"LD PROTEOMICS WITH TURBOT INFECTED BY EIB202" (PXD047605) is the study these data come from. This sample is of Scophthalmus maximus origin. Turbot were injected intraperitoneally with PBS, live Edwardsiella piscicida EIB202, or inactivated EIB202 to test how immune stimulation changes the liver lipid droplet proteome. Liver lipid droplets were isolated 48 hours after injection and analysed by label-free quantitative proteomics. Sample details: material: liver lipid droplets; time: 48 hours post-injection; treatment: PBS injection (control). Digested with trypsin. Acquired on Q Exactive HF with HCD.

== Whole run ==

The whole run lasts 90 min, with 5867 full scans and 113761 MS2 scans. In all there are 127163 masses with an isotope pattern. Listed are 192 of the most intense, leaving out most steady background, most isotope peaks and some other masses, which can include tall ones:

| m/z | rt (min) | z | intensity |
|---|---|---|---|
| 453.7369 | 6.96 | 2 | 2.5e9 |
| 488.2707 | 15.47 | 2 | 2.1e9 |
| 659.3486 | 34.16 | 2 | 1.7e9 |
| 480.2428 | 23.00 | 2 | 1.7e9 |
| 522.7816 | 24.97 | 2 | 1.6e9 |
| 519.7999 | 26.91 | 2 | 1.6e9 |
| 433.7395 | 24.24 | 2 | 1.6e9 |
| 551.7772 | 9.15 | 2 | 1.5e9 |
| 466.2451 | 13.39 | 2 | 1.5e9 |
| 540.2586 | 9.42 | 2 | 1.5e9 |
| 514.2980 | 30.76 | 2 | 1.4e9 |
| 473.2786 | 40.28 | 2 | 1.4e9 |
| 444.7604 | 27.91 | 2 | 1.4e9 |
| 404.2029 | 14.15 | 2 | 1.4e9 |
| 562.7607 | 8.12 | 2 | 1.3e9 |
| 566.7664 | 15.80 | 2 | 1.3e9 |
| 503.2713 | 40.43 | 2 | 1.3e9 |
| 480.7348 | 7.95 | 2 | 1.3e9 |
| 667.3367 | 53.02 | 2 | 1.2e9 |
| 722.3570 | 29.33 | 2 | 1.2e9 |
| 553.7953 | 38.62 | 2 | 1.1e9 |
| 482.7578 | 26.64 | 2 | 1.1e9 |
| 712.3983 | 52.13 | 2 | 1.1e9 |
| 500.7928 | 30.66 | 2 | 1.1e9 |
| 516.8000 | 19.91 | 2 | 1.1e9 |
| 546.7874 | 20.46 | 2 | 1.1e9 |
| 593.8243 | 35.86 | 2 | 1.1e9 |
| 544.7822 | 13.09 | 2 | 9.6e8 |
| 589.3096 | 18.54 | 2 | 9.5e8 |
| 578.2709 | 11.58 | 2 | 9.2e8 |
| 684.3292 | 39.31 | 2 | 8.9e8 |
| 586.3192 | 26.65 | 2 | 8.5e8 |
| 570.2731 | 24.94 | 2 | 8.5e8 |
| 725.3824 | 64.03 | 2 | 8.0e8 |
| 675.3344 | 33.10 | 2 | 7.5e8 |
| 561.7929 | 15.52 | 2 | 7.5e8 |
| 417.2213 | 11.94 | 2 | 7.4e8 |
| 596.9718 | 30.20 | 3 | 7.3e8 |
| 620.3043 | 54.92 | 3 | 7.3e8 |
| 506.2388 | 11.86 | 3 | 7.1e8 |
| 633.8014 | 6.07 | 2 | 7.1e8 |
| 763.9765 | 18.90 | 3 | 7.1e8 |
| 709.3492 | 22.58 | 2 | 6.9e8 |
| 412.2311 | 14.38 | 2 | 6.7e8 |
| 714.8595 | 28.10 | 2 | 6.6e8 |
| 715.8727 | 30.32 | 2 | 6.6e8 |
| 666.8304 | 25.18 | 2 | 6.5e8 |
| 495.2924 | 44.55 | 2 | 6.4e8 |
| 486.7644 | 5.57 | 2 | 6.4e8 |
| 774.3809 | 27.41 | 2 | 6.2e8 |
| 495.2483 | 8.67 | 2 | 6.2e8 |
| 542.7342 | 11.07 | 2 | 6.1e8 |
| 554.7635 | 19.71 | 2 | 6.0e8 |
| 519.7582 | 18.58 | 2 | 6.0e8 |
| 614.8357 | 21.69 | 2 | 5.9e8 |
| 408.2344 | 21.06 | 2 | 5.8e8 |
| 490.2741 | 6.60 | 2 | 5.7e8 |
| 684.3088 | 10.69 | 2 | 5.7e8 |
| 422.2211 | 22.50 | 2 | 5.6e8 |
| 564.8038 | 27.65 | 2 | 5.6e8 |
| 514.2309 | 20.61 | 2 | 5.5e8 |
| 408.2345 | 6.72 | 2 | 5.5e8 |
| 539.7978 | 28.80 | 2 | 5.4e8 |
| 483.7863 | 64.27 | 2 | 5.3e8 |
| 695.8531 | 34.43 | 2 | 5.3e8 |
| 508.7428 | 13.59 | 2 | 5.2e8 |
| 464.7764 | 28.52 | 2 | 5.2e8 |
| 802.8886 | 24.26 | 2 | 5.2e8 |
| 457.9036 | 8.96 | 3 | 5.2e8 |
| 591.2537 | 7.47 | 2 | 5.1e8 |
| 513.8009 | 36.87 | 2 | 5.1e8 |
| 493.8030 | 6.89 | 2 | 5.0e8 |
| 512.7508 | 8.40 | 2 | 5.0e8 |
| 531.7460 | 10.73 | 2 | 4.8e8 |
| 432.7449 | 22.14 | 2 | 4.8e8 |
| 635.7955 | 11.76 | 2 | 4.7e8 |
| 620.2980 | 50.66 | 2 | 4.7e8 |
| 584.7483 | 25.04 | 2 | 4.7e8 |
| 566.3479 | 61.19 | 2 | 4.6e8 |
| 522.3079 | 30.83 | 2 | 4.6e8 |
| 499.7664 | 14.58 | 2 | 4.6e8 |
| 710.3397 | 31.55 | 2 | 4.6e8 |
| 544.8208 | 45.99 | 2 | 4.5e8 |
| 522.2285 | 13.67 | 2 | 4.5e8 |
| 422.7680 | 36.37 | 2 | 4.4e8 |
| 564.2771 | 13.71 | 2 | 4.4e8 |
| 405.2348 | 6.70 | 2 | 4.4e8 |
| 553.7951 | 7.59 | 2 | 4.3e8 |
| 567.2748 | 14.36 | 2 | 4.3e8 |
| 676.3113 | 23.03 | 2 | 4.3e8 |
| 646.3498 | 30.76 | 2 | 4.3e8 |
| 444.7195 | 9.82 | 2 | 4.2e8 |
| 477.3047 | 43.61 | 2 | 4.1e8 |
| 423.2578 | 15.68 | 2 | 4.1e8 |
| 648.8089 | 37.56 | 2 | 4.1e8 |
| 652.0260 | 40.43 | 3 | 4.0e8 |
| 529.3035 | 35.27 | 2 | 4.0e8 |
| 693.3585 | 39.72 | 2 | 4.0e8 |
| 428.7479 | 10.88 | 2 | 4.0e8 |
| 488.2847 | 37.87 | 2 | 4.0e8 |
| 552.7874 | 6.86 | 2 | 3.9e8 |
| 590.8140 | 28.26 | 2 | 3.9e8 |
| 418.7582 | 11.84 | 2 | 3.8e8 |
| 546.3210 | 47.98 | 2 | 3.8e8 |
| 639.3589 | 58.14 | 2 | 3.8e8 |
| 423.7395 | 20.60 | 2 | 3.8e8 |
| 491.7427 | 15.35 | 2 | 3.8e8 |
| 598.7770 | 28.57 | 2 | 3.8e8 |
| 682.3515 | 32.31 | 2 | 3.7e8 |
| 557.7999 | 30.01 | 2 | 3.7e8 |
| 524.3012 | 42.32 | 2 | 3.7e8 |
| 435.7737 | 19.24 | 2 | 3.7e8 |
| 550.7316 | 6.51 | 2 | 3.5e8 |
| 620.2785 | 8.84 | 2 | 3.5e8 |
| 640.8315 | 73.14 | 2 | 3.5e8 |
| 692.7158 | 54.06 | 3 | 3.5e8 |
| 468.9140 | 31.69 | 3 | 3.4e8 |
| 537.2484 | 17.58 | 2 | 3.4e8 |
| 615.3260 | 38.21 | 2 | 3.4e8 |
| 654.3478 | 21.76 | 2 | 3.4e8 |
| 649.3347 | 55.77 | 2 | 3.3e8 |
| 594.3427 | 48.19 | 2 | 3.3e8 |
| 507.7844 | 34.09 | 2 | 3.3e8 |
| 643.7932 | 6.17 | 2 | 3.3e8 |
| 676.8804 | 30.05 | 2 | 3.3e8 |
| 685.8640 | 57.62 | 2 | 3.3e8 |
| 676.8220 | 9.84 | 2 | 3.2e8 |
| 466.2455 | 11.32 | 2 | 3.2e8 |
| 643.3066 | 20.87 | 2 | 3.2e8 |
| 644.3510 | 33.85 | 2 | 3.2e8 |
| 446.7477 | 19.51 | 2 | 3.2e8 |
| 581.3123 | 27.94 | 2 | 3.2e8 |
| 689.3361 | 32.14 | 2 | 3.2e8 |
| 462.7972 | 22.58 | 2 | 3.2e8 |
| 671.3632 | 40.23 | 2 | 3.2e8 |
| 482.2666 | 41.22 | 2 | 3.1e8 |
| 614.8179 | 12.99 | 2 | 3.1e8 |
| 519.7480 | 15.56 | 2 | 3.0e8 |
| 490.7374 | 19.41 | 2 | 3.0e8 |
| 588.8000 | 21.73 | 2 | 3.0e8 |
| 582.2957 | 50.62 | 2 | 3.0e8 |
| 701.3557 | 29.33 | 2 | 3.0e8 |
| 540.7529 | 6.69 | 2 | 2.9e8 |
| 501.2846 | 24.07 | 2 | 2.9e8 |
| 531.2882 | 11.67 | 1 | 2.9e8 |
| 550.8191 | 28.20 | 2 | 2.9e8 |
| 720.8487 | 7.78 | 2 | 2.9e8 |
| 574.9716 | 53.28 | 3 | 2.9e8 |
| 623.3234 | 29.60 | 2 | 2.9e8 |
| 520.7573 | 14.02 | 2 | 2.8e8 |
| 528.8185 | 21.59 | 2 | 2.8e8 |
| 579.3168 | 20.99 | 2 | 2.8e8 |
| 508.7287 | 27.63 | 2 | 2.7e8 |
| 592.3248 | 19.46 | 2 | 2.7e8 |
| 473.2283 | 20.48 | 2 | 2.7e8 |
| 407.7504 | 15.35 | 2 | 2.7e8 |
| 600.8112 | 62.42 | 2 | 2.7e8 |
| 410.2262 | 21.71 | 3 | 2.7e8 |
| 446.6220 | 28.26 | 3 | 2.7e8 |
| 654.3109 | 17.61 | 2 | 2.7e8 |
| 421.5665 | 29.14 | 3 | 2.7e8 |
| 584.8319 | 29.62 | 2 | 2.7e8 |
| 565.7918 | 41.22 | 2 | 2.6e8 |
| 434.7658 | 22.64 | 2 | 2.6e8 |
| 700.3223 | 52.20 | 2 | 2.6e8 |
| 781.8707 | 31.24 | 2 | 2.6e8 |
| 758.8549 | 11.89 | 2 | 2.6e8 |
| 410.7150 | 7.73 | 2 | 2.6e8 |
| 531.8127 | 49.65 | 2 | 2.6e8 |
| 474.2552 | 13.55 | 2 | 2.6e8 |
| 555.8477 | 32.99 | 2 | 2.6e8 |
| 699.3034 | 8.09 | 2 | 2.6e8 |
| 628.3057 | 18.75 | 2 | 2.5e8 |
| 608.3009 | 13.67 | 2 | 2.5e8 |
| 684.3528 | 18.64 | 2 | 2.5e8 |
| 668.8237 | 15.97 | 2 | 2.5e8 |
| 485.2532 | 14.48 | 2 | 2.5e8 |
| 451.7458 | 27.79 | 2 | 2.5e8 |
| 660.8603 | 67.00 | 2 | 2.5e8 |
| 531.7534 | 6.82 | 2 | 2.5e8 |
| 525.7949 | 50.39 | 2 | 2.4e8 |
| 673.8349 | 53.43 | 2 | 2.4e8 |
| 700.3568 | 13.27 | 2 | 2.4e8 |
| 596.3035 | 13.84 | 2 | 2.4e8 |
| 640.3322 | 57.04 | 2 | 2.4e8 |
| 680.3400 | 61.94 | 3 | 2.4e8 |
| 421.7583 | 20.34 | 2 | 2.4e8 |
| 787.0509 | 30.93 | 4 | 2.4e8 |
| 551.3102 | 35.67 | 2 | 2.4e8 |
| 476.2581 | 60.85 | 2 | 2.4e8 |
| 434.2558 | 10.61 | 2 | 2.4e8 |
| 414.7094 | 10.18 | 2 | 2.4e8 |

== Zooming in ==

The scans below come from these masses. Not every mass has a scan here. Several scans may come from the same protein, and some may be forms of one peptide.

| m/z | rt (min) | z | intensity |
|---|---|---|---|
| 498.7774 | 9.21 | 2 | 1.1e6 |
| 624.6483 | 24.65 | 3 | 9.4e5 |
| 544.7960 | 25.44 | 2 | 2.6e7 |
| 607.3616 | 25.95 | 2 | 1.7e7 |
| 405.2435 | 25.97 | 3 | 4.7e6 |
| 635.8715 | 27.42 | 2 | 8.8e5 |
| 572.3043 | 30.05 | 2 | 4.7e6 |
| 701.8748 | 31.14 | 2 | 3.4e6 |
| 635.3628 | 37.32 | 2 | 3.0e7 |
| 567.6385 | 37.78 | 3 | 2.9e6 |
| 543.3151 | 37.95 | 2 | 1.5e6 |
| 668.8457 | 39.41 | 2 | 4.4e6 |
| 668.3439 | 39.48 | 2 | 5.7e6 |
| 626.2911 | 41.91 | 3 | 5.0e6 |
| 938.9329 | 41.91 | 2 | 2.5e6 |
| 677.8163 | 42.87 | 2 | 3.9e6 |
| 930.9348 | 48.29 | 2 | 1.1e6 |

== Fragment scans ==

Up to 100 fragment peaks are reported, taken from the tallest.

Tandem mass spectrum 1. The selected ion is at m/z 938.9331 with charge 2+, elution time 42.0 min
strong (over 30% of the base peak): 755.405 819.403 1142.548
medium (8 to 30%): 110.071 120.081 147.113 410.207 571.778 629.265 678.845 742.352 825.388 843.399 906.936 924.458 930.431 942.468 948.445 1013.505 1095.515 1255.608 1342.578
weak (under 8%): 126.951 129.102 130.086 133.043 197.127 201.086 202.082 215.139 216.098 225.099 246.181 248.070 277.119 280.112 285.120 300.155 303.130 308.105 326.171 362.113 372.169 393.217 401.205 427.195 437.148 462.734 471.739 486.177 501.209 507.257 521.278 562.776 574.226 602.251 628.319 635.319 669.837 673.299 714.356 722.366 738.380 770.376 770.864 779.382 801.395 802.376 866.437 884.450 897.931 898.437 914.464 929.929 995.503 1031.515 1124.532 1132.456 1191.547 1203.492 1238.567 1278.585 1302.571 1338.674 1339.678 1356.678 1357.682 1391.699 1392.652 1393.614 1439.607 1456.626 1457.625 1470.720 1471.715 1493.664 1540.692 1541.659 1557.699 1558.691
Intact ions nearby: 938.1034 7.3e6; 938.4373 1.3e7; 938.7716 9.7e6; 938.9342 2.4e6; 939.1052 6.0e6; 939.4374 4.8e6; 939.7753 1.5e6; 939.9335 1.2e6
Assignments:
y1 +K: 147.11
y2 +V: 246.18
y12: 1391.70
b2 +HS: 225.10
b4 +M(ox)N: 486.18
b9: 1132.46
b10 +A: 1203.49
b10++: 602.25
b11 +V: 1302.57
y1-H2O: 129.10
y1-NH3: 130.09
b11-CH4SO: 1238.57
parent-CH4SO++: 906.94
parent-H2O++: 929.93
Imm-H: 110.07
Imm-F: 120.08
Imm-C(cam): 133.04
parent-H2O++ isotope: 930.43
Candidates, best first:
#1 HSM(ox)NPFC(cam)EIAVEEAVK (prob. 0.90)
Probable co-eluting peptide: AYHEQLTVAEITNSC(cam)FEPSNQM(ox)VK, 3+, precursor 938.10. Ions: b3 372.17, y3 393.22, b4 501.21, y4 521.28, b5 629.27, y5 635.32, b6 742.35, y7 819.40, b7 843.40, b8 942.47, y8 948.45, b9 1013.51, y9 1095.52, b10 1142.55, y11 1342.58, b12 1356.68, y12 1456.63, b13 1470.72

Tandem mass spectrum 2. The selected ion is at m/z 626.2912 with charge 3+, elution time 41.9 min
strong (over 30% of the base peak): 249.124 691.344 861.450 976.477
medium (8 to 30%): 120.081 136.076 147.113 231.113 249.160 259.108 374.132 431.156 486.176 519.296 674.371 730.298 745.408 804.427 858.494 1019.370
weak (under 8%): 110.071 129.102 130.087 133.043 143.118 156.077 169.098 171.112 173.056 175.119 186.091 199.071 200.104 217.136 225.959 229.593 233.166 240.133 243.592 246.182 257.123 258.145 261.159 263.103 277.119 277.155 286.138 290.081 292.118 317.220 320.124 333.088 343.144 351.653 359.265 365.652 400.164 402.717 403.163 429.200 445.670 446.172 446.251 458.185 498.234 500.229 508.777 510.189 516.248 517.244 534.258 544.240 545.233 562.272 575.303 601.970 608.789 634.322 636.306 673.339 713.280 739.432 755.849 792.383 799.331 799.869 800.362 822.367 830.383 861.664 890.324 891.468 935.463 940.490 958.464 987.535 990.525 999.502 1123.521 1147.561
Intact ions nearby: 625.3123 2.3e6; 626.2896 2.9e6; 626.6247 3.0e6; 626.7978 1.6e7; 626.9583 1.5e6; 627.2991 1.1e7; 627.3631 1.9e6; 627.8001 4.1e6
The same neutral mass as scan 1, at another charge and at about the same time. Recurring here: that scan's b4, y1 and y2.
Assignments:
y1 +K: 147.11
y2 +V: 246.18
y3 +A: 317.22
y5 +EE: 575.30
y6 +V: 674.37
y7 +A: 745.41
y8 +I: 858.49
y9 +E: 987.54
y10 +C(cam): 1147.56
b4: 486.18
b4++: 243.59
b5++ +P: 292.12
b6 +F: 730.30
b6++: 365.65
b7 +C(cam): 890.32
b7++: 445.67
b8 +E: 1019.37
b8++: 510.19
y1-H2O: 129.10
y1-NH3: 130.09
a4: 458.19
int(C(cam)EI): 403.16
int(AVEE): 429.20
int(SM(ox)NP): 446.17
Imm-H: 110.07
Imm-F: 120.08
Imm-C(cam): 133.04
Candidates, best first:
#1 HSM(ox)NPFC(cam)EIAVEEAVK (prob. 0.99)

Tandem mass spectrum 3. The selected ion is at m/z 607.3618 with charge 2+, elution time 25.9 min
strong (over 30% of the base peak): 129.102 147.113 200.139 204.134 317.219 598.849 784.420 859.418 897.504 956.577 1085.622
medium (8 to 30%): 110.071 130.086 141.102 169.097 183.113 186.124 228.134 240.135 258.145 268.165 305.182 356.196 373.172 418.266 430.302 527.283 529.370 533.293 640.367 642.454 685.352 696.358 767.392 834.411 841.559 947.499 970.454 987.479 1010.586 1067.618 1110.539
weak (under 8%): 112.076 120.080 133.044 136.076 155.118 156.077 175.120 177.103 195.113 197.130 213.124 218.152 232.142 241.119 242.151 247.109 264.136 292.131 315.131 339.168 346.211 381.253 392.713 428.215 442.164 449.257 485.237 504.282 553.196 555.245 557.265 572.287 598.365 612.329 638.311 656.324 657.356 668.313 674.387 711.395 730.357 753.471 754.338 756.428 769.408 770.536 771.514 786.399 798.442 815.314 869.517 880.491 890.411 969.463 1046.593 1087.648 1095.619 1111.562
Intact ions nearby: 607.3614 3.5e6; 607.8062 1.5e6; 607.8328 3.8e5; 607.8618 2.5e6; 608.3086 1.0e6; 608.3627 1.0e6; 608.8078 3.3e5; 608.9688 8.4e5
Assignments:
y1 +K: 147.11
y2 +G: 204.13
y3 +L: 317.22
y4 +I: 430.30
y5 +V: 529.37
y6 +L: 642.45
y9 +DAQ: 956.58
y10 +E: 1085.62
b2 +KE: 258.15
b3 +D: 373.17
b6 +AQL: 685.35
b7 +V: 784.42
b7++: 392.71
b8 +I: 897.50
b8++: 449.26
b9 +L: 1010.59
b10 +G: 1067.62
y1-H2O: 129.10
y1-NH3: 130.09
y2-H2O: 186.12
b2-H2O: 240.14
b2-NH3: 241.12
b5-NH3: 555.25
b7-NH3: 767.39
a6: 657.36
a7: 756.43
parent-NH3++: 598.85
int(QL): 242.15
int(DAQ): 315.13
int(DAQL): 428.22
Candidates, best first:
#1 KEDAQLVILGK (prob. 0.99)

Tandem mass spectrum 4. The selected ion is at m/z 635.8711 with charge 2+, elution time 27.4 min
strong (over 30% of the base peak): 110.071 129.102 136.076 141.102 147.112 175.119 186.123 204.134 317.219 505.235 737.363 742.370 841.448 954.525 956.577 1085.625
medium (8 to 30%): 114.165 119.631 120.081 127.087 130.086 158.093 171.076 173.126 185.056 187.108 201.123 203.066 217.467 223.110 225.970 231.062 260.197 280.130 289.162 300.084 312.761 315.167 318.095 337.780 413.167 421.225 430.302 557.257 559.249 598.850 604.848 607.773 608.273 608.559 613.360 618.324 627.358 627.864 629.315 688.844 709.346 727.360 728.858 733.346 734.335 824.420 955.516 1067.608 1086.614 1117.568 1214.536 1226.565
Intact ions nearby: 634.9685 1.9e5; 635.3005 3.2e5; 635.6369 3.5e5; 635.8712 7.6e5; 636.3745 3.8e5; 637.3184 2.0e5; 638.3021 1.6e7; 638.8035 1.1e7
Compared with scan 3, the neutral mass is about 57.02 Da heavier. The peaks in common include scan 3's y1, y2, y3, y4, y9 and y10. Moved by the same mass, divided by the ion's charge: scan 3's b2 to 315.17, b6 to 742.37, b7 to 841.45, b7++ to 421.23, b8 to 954.53.
Assignments:
y1 +K: 147.11
y2 +G: 204.13
y3 +L: 317.22
y4 +I: 430.30
y9: 956.58
y10 +E: 1085.63
b2 +K(cam)E: 315.17
b6: 742.37
b7 +V: 841.45
b7++: 421.23
b8 +I: 954.53
b9 +L: 1067.61
y1-H2O: 129.10
y1-NH3: 130.09
y2-H2O: 186.12
y2-NH3: 187.11
b3-NH3: 413.17
b7-NH3: 824.42
parent-NH3++: 627.36
parent-NH3++ isotope: 627.86
Candidates, best first:
#1 K(cam)EDAQLVILGK (prob. 0.65)
#2 (cam)-KEDAQLVILGK (prob. 0.25)
Same sequence; the site is what is uncertain.

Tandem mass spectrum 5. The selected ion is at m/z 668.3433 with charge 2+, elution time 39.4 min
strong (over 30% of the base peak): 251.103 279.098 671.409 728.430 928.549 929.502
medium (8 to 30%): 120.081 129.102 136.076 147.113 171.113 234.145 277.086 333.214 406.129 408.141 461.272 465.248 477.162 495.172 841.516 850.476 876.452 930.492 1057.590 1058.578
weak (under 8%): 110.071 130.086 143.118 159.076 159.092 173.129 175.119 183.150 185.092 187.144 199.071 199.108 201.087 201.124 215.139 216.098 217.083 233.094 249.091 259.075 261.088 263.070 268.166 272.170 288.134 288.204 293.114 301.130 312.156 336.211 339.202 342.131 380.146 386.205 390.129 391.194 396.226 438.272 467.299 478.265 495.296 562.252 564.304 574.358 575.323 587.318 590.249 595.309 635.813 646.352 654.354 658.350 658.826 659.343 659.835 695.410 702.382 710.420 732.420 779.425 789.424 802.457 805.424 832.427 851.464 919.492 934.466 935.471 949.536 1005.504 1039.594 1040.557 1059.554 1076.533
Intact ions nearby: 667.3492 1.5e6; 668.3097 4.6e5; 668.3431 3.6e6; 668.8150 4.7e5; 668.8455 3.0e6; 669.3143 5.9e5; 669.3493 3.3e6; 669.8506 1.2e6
Assignments:
y1 +K: 147.11
y2 +S: 234.15
y3 +V: 333.21
y4 +Q: 461.27
y5 +L: 574.36
y6 +P: 671.41
y6++: 336.21
y7 +G: 728.43
y8 +L: 841.52
y9 +S: 928.55
y10 +E: 1057.59
b2 +DY: 279.10
b3 +E: 408.14
b4 +S: 495.17
y1-H2O: 129.10
y1-NH3: 130.09
y7-H2O: 710.42
y10-NH3: 1040.56
b2-H2O: 261.09
b3-H2O: 390.13
b4-H2O: 477.16
b5-H2O: 590.25
a2: 251.10
a3: 380.15
parent-H2O++: 659.34
parent-NH3++: 659.84
int(LG-CO): 143.12
int(LG): 171.11
int(SL-CO): 173.13
int(ES-H2O): 199.07
int(SL): 201.12
int(ES): 217.08
int(LGP): 268.17
int(YE): 293.11
int(PLQ): 339.20
int(GPLQ): 396.23
int(PLQV): 438.27
Imm-Y: 136.08
Candidates, best first:
#1 DYESLGPLQVSK (prob. 0.99)
Probable co-eluting peptide: EMAEAFASDIPR, 2+, precursor 668.81. Ions: y1 175.12, y2 272.17, y5 587.32, y6 658.35, y7 805.42, y9 1005.50, y10 1076.53

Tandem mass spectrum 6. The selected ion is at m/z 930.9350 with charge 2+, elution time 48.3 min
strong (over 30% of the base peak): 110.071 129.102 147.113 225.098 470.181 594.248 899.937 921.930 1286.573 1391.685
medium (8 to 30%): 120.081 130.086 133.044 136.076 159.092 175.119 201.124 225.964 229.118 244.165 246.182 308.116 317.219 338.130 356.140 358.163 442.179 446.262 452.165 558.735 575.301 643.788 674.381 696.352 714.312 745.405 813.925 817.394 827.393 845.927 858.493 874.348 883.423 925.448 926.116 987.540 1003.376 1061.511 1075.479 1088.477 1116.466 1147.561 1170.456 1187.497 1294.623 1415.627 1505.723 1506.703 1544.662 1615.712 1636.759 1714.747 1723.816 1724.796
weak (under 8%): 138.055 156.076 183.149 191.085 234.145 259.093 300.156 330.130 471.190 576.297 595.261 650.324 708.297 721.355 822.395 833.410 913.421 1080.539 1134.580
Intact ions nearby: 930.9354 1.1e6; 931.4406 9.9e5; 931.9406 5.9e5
Against scan 1, the neutral mass is about 16.00 Da lighter. Shared peaks include scan 1's b2, y1, y2 and y12. Shifted by that mass, divided by the ion's charge: that scan's b4 to 470.18, b9 to 1116.47, b10 to 1187.50, b10++ to 594.25, b11 to 1286.57.
Assignments:
y1 +K: 147.11
y2 +V: 246.18
y3 +A: 317.22
y4 +E: 446.26
y5 +E: 575.30
y6 +V: 674.38
y7 +A: 745.41
y8 +I: 858.49
y9 +E: 987.54
y10 +C(cam): 1147.56
y11 +F: 1294.62
y12 +P: 1391.69
y12++: 696.35
y13 +N: 1505.72
y14 +M: 1636.76
y15 +S: 1723.82
b2 +HS: 225.10
b3 +M: 356.14
b4 +N: 470.18
b6 +PF: 714.31
b7 +C(cam): 874.35
b8 +E: 1003.38
b9 +I: 1116.47
b9++: 558.74
b10 +A: 1187.50
b10++: 594.25
b11 +V: 1286.57
b11++: 643.79
b12 +E: 1415.63
b12++: 708.30
b13 +E: 1544.66
b14 +A: 1615.71
b15 +V: 1714.75
y1-H2O: 129.10
y1-NH3: 130.09
b3-H2O: 338.13
b4-H2O: 452.17
b10-NH3: 1170.46
parent-H2O++: 921.93
int(VE-CO): 201.12
int(VE): 229.12
int(EE): 259.09
int(AVE): 300.16
int(EEA): 330.13
int(VEE): 358.16
Imm-H: 110.07
Imm-F: 120.08
Imm-C(cam): 133.04
Candidates, best first:
#1 HSMNPFC(cam)EIAVEEAVK (prob. 0.99)

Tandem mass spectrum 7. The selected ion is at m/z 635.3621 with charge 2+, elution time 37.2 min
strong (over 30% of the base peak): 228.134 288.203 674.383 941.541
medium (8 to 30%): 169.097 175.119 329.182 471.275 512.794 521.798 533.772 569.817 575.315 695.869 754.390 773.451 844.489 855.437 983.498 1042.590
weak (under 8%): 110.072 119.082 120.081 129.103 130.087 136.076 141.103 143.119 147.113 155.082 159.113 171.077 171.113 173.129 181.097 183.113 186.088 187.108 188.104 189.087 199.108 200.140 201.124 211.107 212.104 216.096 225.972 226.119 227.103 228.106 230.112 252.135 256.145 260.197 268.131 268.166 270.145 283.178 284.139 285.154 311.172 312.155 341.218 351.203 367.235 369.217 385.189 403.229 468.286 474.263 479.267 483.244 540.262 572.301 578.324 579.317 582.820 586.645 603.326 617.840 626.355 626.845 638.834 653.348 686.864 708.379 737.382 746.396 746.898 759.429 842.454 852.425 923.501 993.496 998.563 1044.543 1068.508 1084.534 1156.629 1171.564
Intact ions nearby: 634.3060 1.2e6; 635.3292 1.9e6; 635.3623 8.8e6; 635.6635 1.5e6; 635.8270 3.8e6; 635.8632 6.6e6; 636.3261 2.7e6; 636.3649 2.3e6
Assignments:
y1 +R: 175.12
y2 +L: 288.20
y3 +D: 403.23
y4 +A: 474.26
y5 +T: 575.32
y6 +V: 674.38
y7 +V: 773.45
y8 +A: 844.49
y9 +P: 941.54
y9++: 471.28
y10 +T: 1042.59
y10++: 521.80
y11 +N: 1156.63
b2 +IN: 228.13
b3 +T: 329.18
y10-H2O++: 512.79
y11-H2O++: 569.82
b2-NH3: 211.11
b3-H2O: 311.17
b3-NH3: 312.16
b6-H2O: 578.32
b6-NH3: 579.32
a2: 200.14
parent-H2O++: 626.36
parent-NH3++: 626.85
int(PA-CO): 141.10
int(AV-CO): 143.12
int(PA): 169.10
int(AV): 171.11
int(VT-CO): 173.13
int(TP-H2O): 181.10
int(VT-H2O): 183.11
int(NT-CO): 188.10
int(TP): 199.11
int(VT): 201.12
int(NT): 216.10
int(TPA-H2O): 252.14
int(PAV): 268.17
int(TPA): 270.15
int(PAVV): 367.24
Candidates, best first:
#1 INTPAVVTADLR (prob. 0.99)
Probable co-eluting peptide: VSTQTTLSMFR, 2+, precursor 635.83. Ions: b2 187.11, y4 540.26, y5 653.35, y6 754.39, y7 855.44, y8 983.50

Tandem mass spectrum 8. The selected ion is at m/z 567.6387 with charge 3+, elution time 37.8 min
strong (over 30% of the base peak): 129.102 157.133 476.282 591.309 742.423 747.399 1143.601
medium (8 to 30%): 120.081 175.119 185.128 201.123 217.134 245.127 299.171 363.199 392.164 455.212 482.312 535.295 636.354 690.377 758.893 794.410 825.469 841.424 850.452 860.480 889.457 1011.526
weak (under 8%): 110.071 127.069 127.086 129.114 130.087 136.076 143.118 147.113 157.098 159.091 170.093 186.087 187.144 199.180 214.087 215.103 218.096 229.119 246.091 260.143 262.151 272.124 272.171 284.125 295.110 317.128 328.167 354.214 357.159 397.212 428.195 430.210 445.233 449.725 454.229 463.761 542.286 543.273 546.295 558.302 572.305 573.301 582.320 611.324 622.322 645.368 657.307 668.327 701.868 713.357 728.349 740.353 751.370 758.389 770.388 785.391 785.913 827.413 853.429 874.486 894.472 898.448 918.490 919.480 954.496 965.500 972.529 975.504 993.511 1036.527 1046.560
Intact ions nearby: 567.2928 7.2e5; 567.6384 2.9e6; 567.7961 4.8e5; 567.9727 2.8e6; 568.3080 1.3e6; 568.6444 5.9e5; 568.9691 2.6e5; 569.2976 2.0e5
Assignments:
y1 +R: 175.12
y2 +S: 262.15
y3 +T: 363.20
y4 +L: 476.28
y5 +D: 591.31
y6 +V: 690.38
y7 +G: 747.40
y8 +L: 860.48
y9 +D: 975.50
y10 +A: 1046.56
y11 +P: 1143.60
y11++: 572.31
y12++ +K: 636.35
y13++ +M: 701.87
y14++ +N: 758.89
y15++ +A: 794.41
b2 +IA: 185.13
b3 +N: 299.17
b4 +M: 430.21
b5 +K: 558.30
b8 +PAD: 841.42
b9 +L: 954.50
b10 +G: 1011.53
y2-NH3: 245.13
y5-H2O: 573.30
b10-H2O: 993.51
a2: 157.13
int(GV-CO): 129.10
int(GV): 157.10
int(AN): 186.09
int(DL-CO): 201.12
int(VD): 215.10
int(NM-CO): 218.10
int(DL): 229.12
int(NM): 246.09
int(MK): 260.14
int(GVD): 272.12
int(PAD): 284.13
int(ANM): 317.13
int(PADLG): 454.23
Imm-R: 129.11
Candidates, best first:
#1 IANMKPADLGVDLTSR (prob. 0.99)

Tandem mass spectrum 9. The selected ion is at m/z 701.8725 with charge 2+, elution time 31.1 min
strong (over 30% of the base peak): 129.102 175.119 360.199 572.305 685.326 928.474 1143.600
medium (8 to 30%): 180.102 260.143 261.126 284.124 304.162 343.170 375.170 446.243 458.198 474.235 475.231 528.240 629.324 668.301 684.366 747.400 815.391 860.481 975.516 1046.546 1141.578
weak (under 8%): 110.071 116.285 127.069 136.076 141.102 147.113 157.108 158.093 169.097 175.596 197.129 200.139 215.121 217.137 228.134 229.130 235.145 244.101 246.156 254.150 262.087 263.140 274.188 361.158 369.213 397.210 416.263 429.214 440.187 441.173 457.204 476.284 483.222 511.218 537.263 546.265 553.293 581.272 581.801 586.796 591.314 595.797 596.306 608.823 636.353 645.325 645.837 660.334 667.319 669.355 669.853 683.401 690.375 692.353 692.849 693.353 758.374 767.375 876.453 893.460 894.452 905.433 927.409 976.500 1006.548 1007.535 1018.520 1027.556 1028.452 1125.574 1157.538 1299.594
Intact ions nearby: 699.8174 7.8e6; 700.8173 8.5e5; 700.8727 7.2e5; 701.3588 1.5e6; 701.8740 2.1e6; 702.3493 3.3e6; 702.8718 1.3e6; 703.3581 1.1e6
Against scan 8, the neutral mass is about 298.16 Da lighter. Shared peaks include scan 8's y6, y7, y8, y9, y10, y11, y11++ and y12++. Shifted by that mass: scan 8's b5 to 260.14 (b2 here).
Assignments:
y1 +R: 175.12
y4 +LTS: 476.28
y5 +D: 591.31
y6 +V: 690.38
y7 +G: 747.40
y8 +L: 860.48
y9 +D: 975.52
y10 +A: 1046.55
y11 +P: 1143.60
y11++: 572.31
y12++ +K: 636.35
b2 +MK: 260.14
b11: 1141.58
y1-H2O: 157.11
y1-NH3: 158.09
parent-NH3++: 693.35
int(PAD): 284.12
int(PADL): 397.21
Candidates, best first:
#1 MKPADLGVDLTSR (prob. 0.99)

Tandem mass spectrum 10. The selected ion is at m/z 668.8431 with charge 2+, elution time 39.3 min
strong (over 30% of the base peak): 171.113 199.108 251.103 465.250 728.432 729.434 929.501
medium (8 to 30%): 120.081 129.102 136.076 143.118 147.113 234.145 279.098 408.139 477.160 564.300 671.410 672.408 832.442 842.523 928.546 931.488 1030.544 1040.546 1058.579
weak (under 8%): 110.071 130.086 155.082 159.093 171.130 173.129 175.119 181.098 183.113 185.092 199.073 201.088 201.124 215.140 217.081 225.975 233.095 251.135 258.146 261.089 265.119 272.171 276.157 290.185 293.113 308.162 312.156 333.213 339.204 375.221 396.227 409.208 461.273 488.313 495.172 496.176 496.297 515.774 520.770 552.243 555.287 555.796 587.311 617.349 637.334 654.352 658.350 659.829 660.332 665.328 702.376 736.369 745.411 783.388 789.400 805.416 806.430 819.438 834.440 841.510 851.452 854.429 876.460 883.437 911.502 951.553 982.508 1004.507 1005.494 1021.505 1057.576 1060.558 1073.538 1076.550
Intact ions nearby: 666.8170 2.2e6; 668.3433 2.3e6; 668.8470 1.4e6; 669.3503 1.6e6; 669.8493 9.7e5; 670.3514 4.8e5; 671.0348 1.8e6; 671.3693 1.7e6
Assignments:
y1 +K: 147.11
y2 +S: 234.15
y3 +V: 333.21
y4 +Q: 461.27
y6 +PL: 671.41
y7 +G: 728.43
y8 +L: 841.51
y9 +S: 928.55
b2 +DY: 279.10
b3 +E: 408.14
b4 +S: 495.17
y1-H2O: 129.10
y1-NH3: 130.09
b2-H2O: 261.09
b4-H2O: 477.16
a2: 251.10
parent-NH3++: 659.83
int(SLG): 258.15
int(PLQ): 339.20
int(GPLQ): 396.23
Imm-Y: 136.08
parent-NH3++ isotope: 660.33
y6 isotope: 672.41
y7 isotope: 729.43
Candidates, best first:
#1 DYESLGPLQVSK at M+1 (prob. 0.99)

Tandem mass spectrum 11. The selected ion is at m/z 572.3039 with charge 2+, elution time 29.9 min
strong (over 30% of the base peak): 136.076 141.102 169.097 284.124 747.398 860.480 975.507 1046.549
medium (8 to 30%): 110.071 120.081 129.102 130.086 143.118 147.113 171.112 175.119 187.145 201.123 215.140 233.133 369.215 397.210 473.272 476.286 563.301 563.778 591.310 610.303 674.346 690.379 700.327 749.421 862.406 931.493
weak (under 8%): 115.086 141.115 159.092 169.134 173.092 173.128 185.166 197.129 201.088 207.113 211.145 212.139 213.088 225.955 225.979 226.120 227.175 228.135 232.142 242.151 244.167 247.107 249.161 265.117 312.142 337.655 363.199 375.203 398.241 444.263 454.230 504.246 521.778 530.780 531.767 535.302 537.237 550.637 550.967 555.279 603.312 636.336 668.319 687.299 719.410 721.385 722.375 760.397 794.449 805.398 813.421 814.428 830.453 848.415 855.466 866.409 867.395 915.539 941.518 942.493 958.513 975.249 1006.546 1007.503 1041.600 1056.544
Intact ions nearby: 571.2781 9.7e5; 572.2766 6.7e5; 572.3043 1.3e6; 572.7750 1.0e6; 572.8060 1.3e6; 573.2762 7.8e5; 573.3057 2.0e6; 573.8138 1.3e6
Compared with scan 9, the neutral mass is about 259.14 Da lighter. Recurring here: scan 9's y1, y4, y5, y6, y7, y8, y9 and y10.
Assignments:
y1 +R: 175.12
y3 +TS: 363.20
y4 +L: 476.29
y5 +D: 591.31
y6 +V: 690.38
y7 +G: 747.40
y8 +L: 860.48
y9 +D: 975.51
y10 +A: 1046.55
b2 +PA: 169.10
b3 +D: 284.12
b4 +L: 397.21
b5 +G: 454.23
b7 +VD: 668.32
a2: 141.10
a4: 369.22
parent-H2O++: 563.30
int(LG-CO): 143.12
int(LG): 171.11
int(LT-CO): 187.15
int(LT-H2O): 197.13
int(LT): 215.14
Candidates, best first:
#1 PADLGVDLTSR (prob. 0.99)

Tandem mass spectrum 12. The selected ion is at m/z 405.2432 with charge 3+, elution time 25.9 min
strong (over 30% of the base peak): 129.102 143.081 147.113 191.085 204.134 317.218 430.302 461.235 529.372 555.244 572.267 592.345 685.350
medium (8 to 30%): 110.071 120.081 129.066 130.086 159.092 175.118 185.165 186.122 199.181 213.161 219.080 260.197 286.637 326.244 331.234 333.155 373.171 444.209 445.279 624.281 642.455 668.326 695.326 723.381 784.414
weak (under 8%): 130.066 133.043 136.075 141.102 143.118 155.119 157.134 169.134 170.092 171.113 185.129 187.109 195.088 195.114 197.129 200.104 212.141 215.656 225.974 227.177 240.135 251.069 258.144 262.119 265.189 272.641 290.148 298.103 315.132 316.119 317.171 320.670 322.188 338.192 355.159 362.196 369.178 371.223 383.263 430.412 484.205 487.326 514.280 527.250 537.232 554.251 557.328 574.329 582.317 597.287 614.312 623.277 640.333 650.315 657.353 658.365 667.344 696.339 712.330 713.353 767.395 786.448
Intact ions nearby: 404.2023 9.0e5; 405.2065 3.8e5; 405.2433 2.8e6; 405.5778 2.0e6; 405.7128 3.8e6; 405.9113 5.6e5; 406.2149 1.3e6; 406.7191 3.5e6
The same neutral mass as scan 3, in a different charge state and at about the same time. Recurring here: that scan's b6, b7, y1, y2, y3, y4, y5 and y6.
Assignments:
y1 +K: 147.11
y2 +G: 204.13
y3 +L: 317.22
y4 +I: 430.30
y4++: 215.66
y5 +V: 529.37
y5++: 265.19
y6 +L: 642.46
b2 +KE: 258.14
b3 +D: 373.17
b4 +A: 444.21
b5 +Q: 572.27
b5++: 286.64
b6 +L: 685.35
b7 +V: 784.41
y1-H2O: 129.10
y1-NH3: 130.09
y2-H2O: 186.12
y2-NH3: 187.11
b2-H2O: 240.14
b3-H2O: 355.16
b5-H2O: 554.25
b5-NH3: 555.24
b6-H2O: 667.34
b6-NH3: 668.33
b7-NH3: 767.40
a6: 657.35
int(LG-CO): 143.12
int(LG): 171.11
int(LV-CO): 185.17
int(IL-CO): 199.18
int(AQ): 200.10
int(LV): 213.16
int(IL): 227.18
int(DAQ): 315.13
int(LVI): 326.24
int(VILG): 383.26
Candidates, best first:
#1 KEDAQLVILGK (prob. 0.99)
Probable co-eluting peptide: SMFNALK, 2+, precursor 405.71. Ions: b2 219.08, y2 260.20, y3 331.23, y4 445.28, y5 592.35, y6 723.38

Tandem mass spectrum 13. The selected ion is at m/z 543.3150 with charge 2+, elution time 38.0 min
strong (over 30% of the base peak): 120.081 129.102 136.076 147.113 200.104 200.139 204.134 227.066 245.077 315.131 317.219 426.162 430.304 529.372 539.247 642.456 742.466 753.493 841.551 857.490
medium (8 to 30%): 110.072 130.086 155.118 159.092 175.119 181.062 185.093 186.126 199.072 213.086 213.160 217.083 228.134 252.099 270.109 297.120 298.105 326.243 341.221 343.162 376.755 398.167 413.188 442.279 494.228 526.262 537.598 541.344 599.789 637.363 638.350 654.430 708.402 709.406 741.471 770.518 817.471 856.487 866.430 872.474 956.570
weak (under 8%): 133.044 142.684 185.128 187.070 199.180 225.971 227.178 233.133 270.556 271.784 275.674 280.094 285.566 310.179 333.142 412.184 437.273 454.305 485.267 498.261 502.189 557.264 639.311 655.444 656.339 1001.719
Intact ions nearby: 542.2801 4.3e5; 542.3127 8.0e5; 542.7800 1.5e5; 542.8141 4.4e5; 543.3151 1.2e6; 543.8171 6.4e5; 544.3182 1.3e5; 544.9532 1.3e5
Compared with scan 12, the neutral mass is about 128.09 Da lighter. Shared peaks include scan 12's y1, y2, y3, y4, y5 and y6. Moved by the same mass: that scan's b3 to 245.08 (b2 here).
Assignments:
y1 +K: 147.11
y2 +G: 204.13
y3 +L: 317.22
y4 +I: 430.30
y5 +V: 529.37
y6 +L: 642.46
y7 +Q: 770.52
y8 +A: 841.55
y9 +D: 956.57
b2 +ED: 245.08
y1-H2O: 129.10
y1-NH3: 130.09
y2-H2O: 186.13
y7-NH3: 753.49
b2-H2O: 227.07
b3-H2O: 298.11
b4-H2O: 426.16
b5-H2O: 539.25
a2: 217.08
int(DA): 187.07
int(IL-CO): 199.18
int(AQ): 200.10
int(LV): 213.16
int(IL): 227.18
int(DAQ): 315.13
int(LVI): 326.24
int(QLV): 341.22
int(QLVI): 454.31
Candidates, best first:
#1 EDAQLVILGK (prob. 0.99)

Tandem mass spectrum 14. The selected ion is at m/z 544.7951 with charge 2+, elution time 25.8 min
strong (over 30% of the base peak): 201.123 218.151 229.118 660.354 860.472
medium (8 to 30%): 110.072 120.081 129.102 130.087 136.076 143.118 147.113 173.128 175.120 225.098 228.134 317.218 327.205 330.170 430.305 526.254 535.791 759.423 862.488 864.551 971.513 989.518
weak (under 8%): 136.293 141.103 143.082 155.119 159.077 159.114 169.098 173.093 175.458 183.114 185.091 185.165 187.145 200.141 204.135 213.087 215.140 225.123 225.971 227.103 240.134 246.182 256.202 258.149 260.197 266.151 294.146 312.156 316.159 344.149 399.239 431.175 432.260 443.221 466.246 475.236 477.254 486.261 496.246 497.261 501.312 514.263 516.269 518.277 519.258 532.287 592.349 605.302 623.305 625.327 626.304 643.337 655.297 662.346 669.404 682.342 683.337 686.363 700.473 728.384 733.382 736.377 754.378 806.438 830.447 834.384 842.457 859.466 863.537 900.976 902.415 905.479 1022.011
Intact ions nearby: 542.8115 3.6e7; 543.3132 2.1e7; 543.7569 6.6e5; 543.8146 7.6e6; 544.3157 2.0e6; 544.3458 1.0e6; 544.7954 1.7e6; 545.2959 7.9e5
Assignments:
y1 +K: 147.11
y2 +A: 218.15
y3 +V: 317.22
y4 +L: 430.31
y6 +DD: 660.35
y7 +V: 759.42
y8 +T: 860.47
y9 +E: 989.52
b2 +VE: 229.12
b3 +T: 330.17
y1-H2O: 129.10
y1-NH3: 130.09
y2-H2O: 200.14
y6-NH3: 643.34
y8-H2O: 842.46
y9-H2O: 971.51
y9-H2O++: 486.26
b3-H2O: 312.16
b5-H2O: 526.25
a2: 201.12
parent-H2O++: 535.79
int(TVDD): 431.18
Candidates, best first:
#1 VETVDDLVAK (prob. 0.99)

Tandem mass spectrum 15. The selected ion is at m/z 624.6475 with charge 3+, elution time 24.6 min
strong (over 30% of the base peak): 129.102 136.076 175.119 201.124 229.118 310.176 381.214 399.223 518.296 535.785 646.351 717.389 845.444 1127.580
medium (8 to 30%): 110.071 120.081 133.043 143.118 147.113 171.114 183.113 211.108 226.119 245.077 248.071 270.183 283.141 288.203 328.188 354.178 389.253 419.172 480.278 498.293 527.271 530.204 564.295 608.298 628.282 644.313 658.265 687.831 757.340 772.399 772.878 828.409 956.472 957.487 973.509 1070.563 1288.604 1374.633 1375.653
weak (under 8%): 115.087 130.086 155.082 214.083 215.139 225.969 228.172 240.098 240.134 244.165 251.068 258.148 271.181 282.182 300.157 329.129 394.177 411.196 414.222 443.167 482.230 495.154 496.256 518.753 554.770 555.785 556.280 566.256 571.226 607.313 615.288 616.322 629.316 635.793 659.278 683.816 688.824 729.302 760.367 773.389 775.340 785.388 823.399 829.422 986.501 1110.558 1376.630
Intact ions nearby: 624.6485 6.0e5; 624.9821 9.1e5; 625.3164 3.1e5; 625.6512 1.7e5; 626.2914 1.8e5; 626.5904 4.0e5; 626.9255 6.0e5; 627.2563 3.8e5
Assignments:
y1 +R: 175.12
y2 +I: 288.20
y3 +T: 389.25
y4 +E: 518.30
y5 +Q: 646.35
y6 +A: 717.39
y7 +Q: 845.44
y8 +Q: 973.51
y9 +P: 1070.56
y9++: 535.79
y10 +G: 1127.58
y10++: 564.30
y11++ +C(cam): 644.31
y12 +S: 1374.63
y12++: 687.83
y14++ +AV: 772.88
b2 +EV: 229.12
b3 +V: 328.19
b4 +A: 399.22
b5 +V: 498.29
y2-NH3: 271.18
y7-H2O++: 414.22
y8-NH3: 956.47
y9-NH3++: 527.27
y10-NH3: 1110.56
y10-NH3++: 555.79
y11-NH3++: 635.79
b2-H2O: 211.11
b3-H2O: 310.18
b4-H2O: 381.21
b5-H2O: 480.28
a2: 201.12
int(VA-CO): 143.12
int(GP): 155.08
int(VA): 171.11
int(TI): 215.14
int(PQ): 226.12
int(SC(cam)): 248.07
int(VVA): 270.18
int(GPQ): 283.14
int(PQQ): 354.18
int(GPQQ): 411.20
Imm-C(cam): 133.04
Candidates, best first:
#1 EVVAVSC(cam)GPQQAQETIR (prob. 0.99)

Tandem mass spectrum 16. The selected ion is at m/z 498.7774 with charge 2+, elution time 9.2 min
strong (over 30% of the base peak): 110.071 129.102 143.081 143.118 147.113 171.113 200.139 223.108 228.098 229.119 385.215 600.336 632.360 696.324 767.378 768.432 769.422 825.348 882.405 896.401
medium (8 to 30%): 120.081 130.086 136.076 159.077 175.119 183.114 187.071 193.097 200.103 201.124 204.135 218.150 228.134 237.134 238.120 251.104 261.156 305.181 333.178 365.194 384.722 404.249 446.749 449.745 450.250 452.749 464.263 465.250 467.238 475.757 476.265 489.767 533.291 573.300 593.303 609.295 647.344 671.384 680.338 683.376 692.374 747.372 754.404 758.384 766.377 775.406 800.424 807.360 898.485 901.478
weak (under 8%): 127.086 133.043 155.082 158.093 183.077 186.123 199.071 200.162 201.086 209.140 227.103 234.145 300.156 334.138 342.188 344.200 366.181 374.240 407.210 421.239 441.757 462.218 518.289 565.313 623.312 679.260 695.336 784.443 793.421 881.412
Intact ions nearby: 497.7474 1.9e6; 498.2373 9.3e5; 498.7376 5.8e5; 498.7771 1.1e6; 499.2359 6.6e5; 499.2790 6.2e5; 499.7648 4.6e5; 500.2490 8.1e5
Assignments:
y1 +K: 147.11
y2 +G: 204.14
y3 +T: 305.18
y4 +V: 404.25
y5 +E: 533.29
y6 +V: 632.36
y7 +H: 769.42
y7++: 385.22
y8++ +I: 441.76
b2 +(cam)-GI: 228.13
b3 +H: 365.19
b4 +V: 464.26
b5 +E: 593.30
b6 +V: 692.37
b7 +T: 793.42
y1-H2O: 129.10
y1-NH3: 130.09
y2-H2O: 186.12
b7-H2O: 775.41
a2: 200.14
a5: 565.31
parent-H2O++: 489.77
int(HVE): 366.18
Imm-H: 110.07
Candidates, best first:
#1 (cam)-GIHVEVTGK (prob. 0.75)

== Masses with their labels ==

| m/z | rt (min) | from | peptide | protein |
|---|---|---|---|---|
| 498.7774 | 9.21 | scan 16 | (cam)-GIHVEVTGK (uncertain) | etfb, if the peptide is right |
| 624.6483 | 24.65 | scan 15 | EVVAVSC(cam)GPQQAQETIR | etfb |
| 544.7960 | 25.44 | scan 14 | VETVDDLVAK | etfb |
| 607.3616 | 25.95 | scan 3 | KEDAQLVILGK | etfb |
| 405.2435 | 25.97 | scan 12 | KEDAQLVILGK | etfb |
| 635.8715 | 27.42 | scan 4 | K(cam)EDAQLVILGK (site uncertain) | etfb |
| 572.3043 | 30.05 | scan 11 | PADLGVDLTSR | etfb |
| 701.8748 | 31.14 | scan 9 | MKPADLGVDLTSR | etfb |
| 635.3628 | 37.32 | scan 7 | INTPAVVTADLR | etfb |
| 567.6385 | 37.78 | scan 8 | IANMKPADLGVDLTSR | etfb |
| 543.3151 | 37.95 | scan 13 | EDAQLVILGK | etfb |
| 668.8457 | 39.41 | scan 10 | DYESLGPLQVSK at M+1 | etfb |
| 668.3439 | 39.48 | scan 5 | DYESLGPLQVSK | etfb |
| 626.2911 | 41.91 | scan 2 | HSM(ox)NPFC(cam)EIAVEEAVK | etfb |
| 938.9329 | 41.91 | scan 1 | HSM(ox)NPFC(cam)EIAVEEAVK | etfb |
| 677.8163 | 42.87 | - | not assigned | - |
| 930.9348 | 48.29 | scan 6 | HSMNPFC(cam)EIAVEEAVK | etfb |

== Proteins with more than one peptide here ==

- Scans 1, 2, 3, 4, 5, 6, 7, 8, 9, 10, 11, 12, 13, 14 and 15: 10 peptides of Electron transfer flavoprotein subunit beta (etfb, A0A2U9AX42). These scans cover residues 35-50, 59-75, 94-105, 113-123, 174-185, 205-220 and 238-247 of its 254 residues. Scan 16 may belong here too.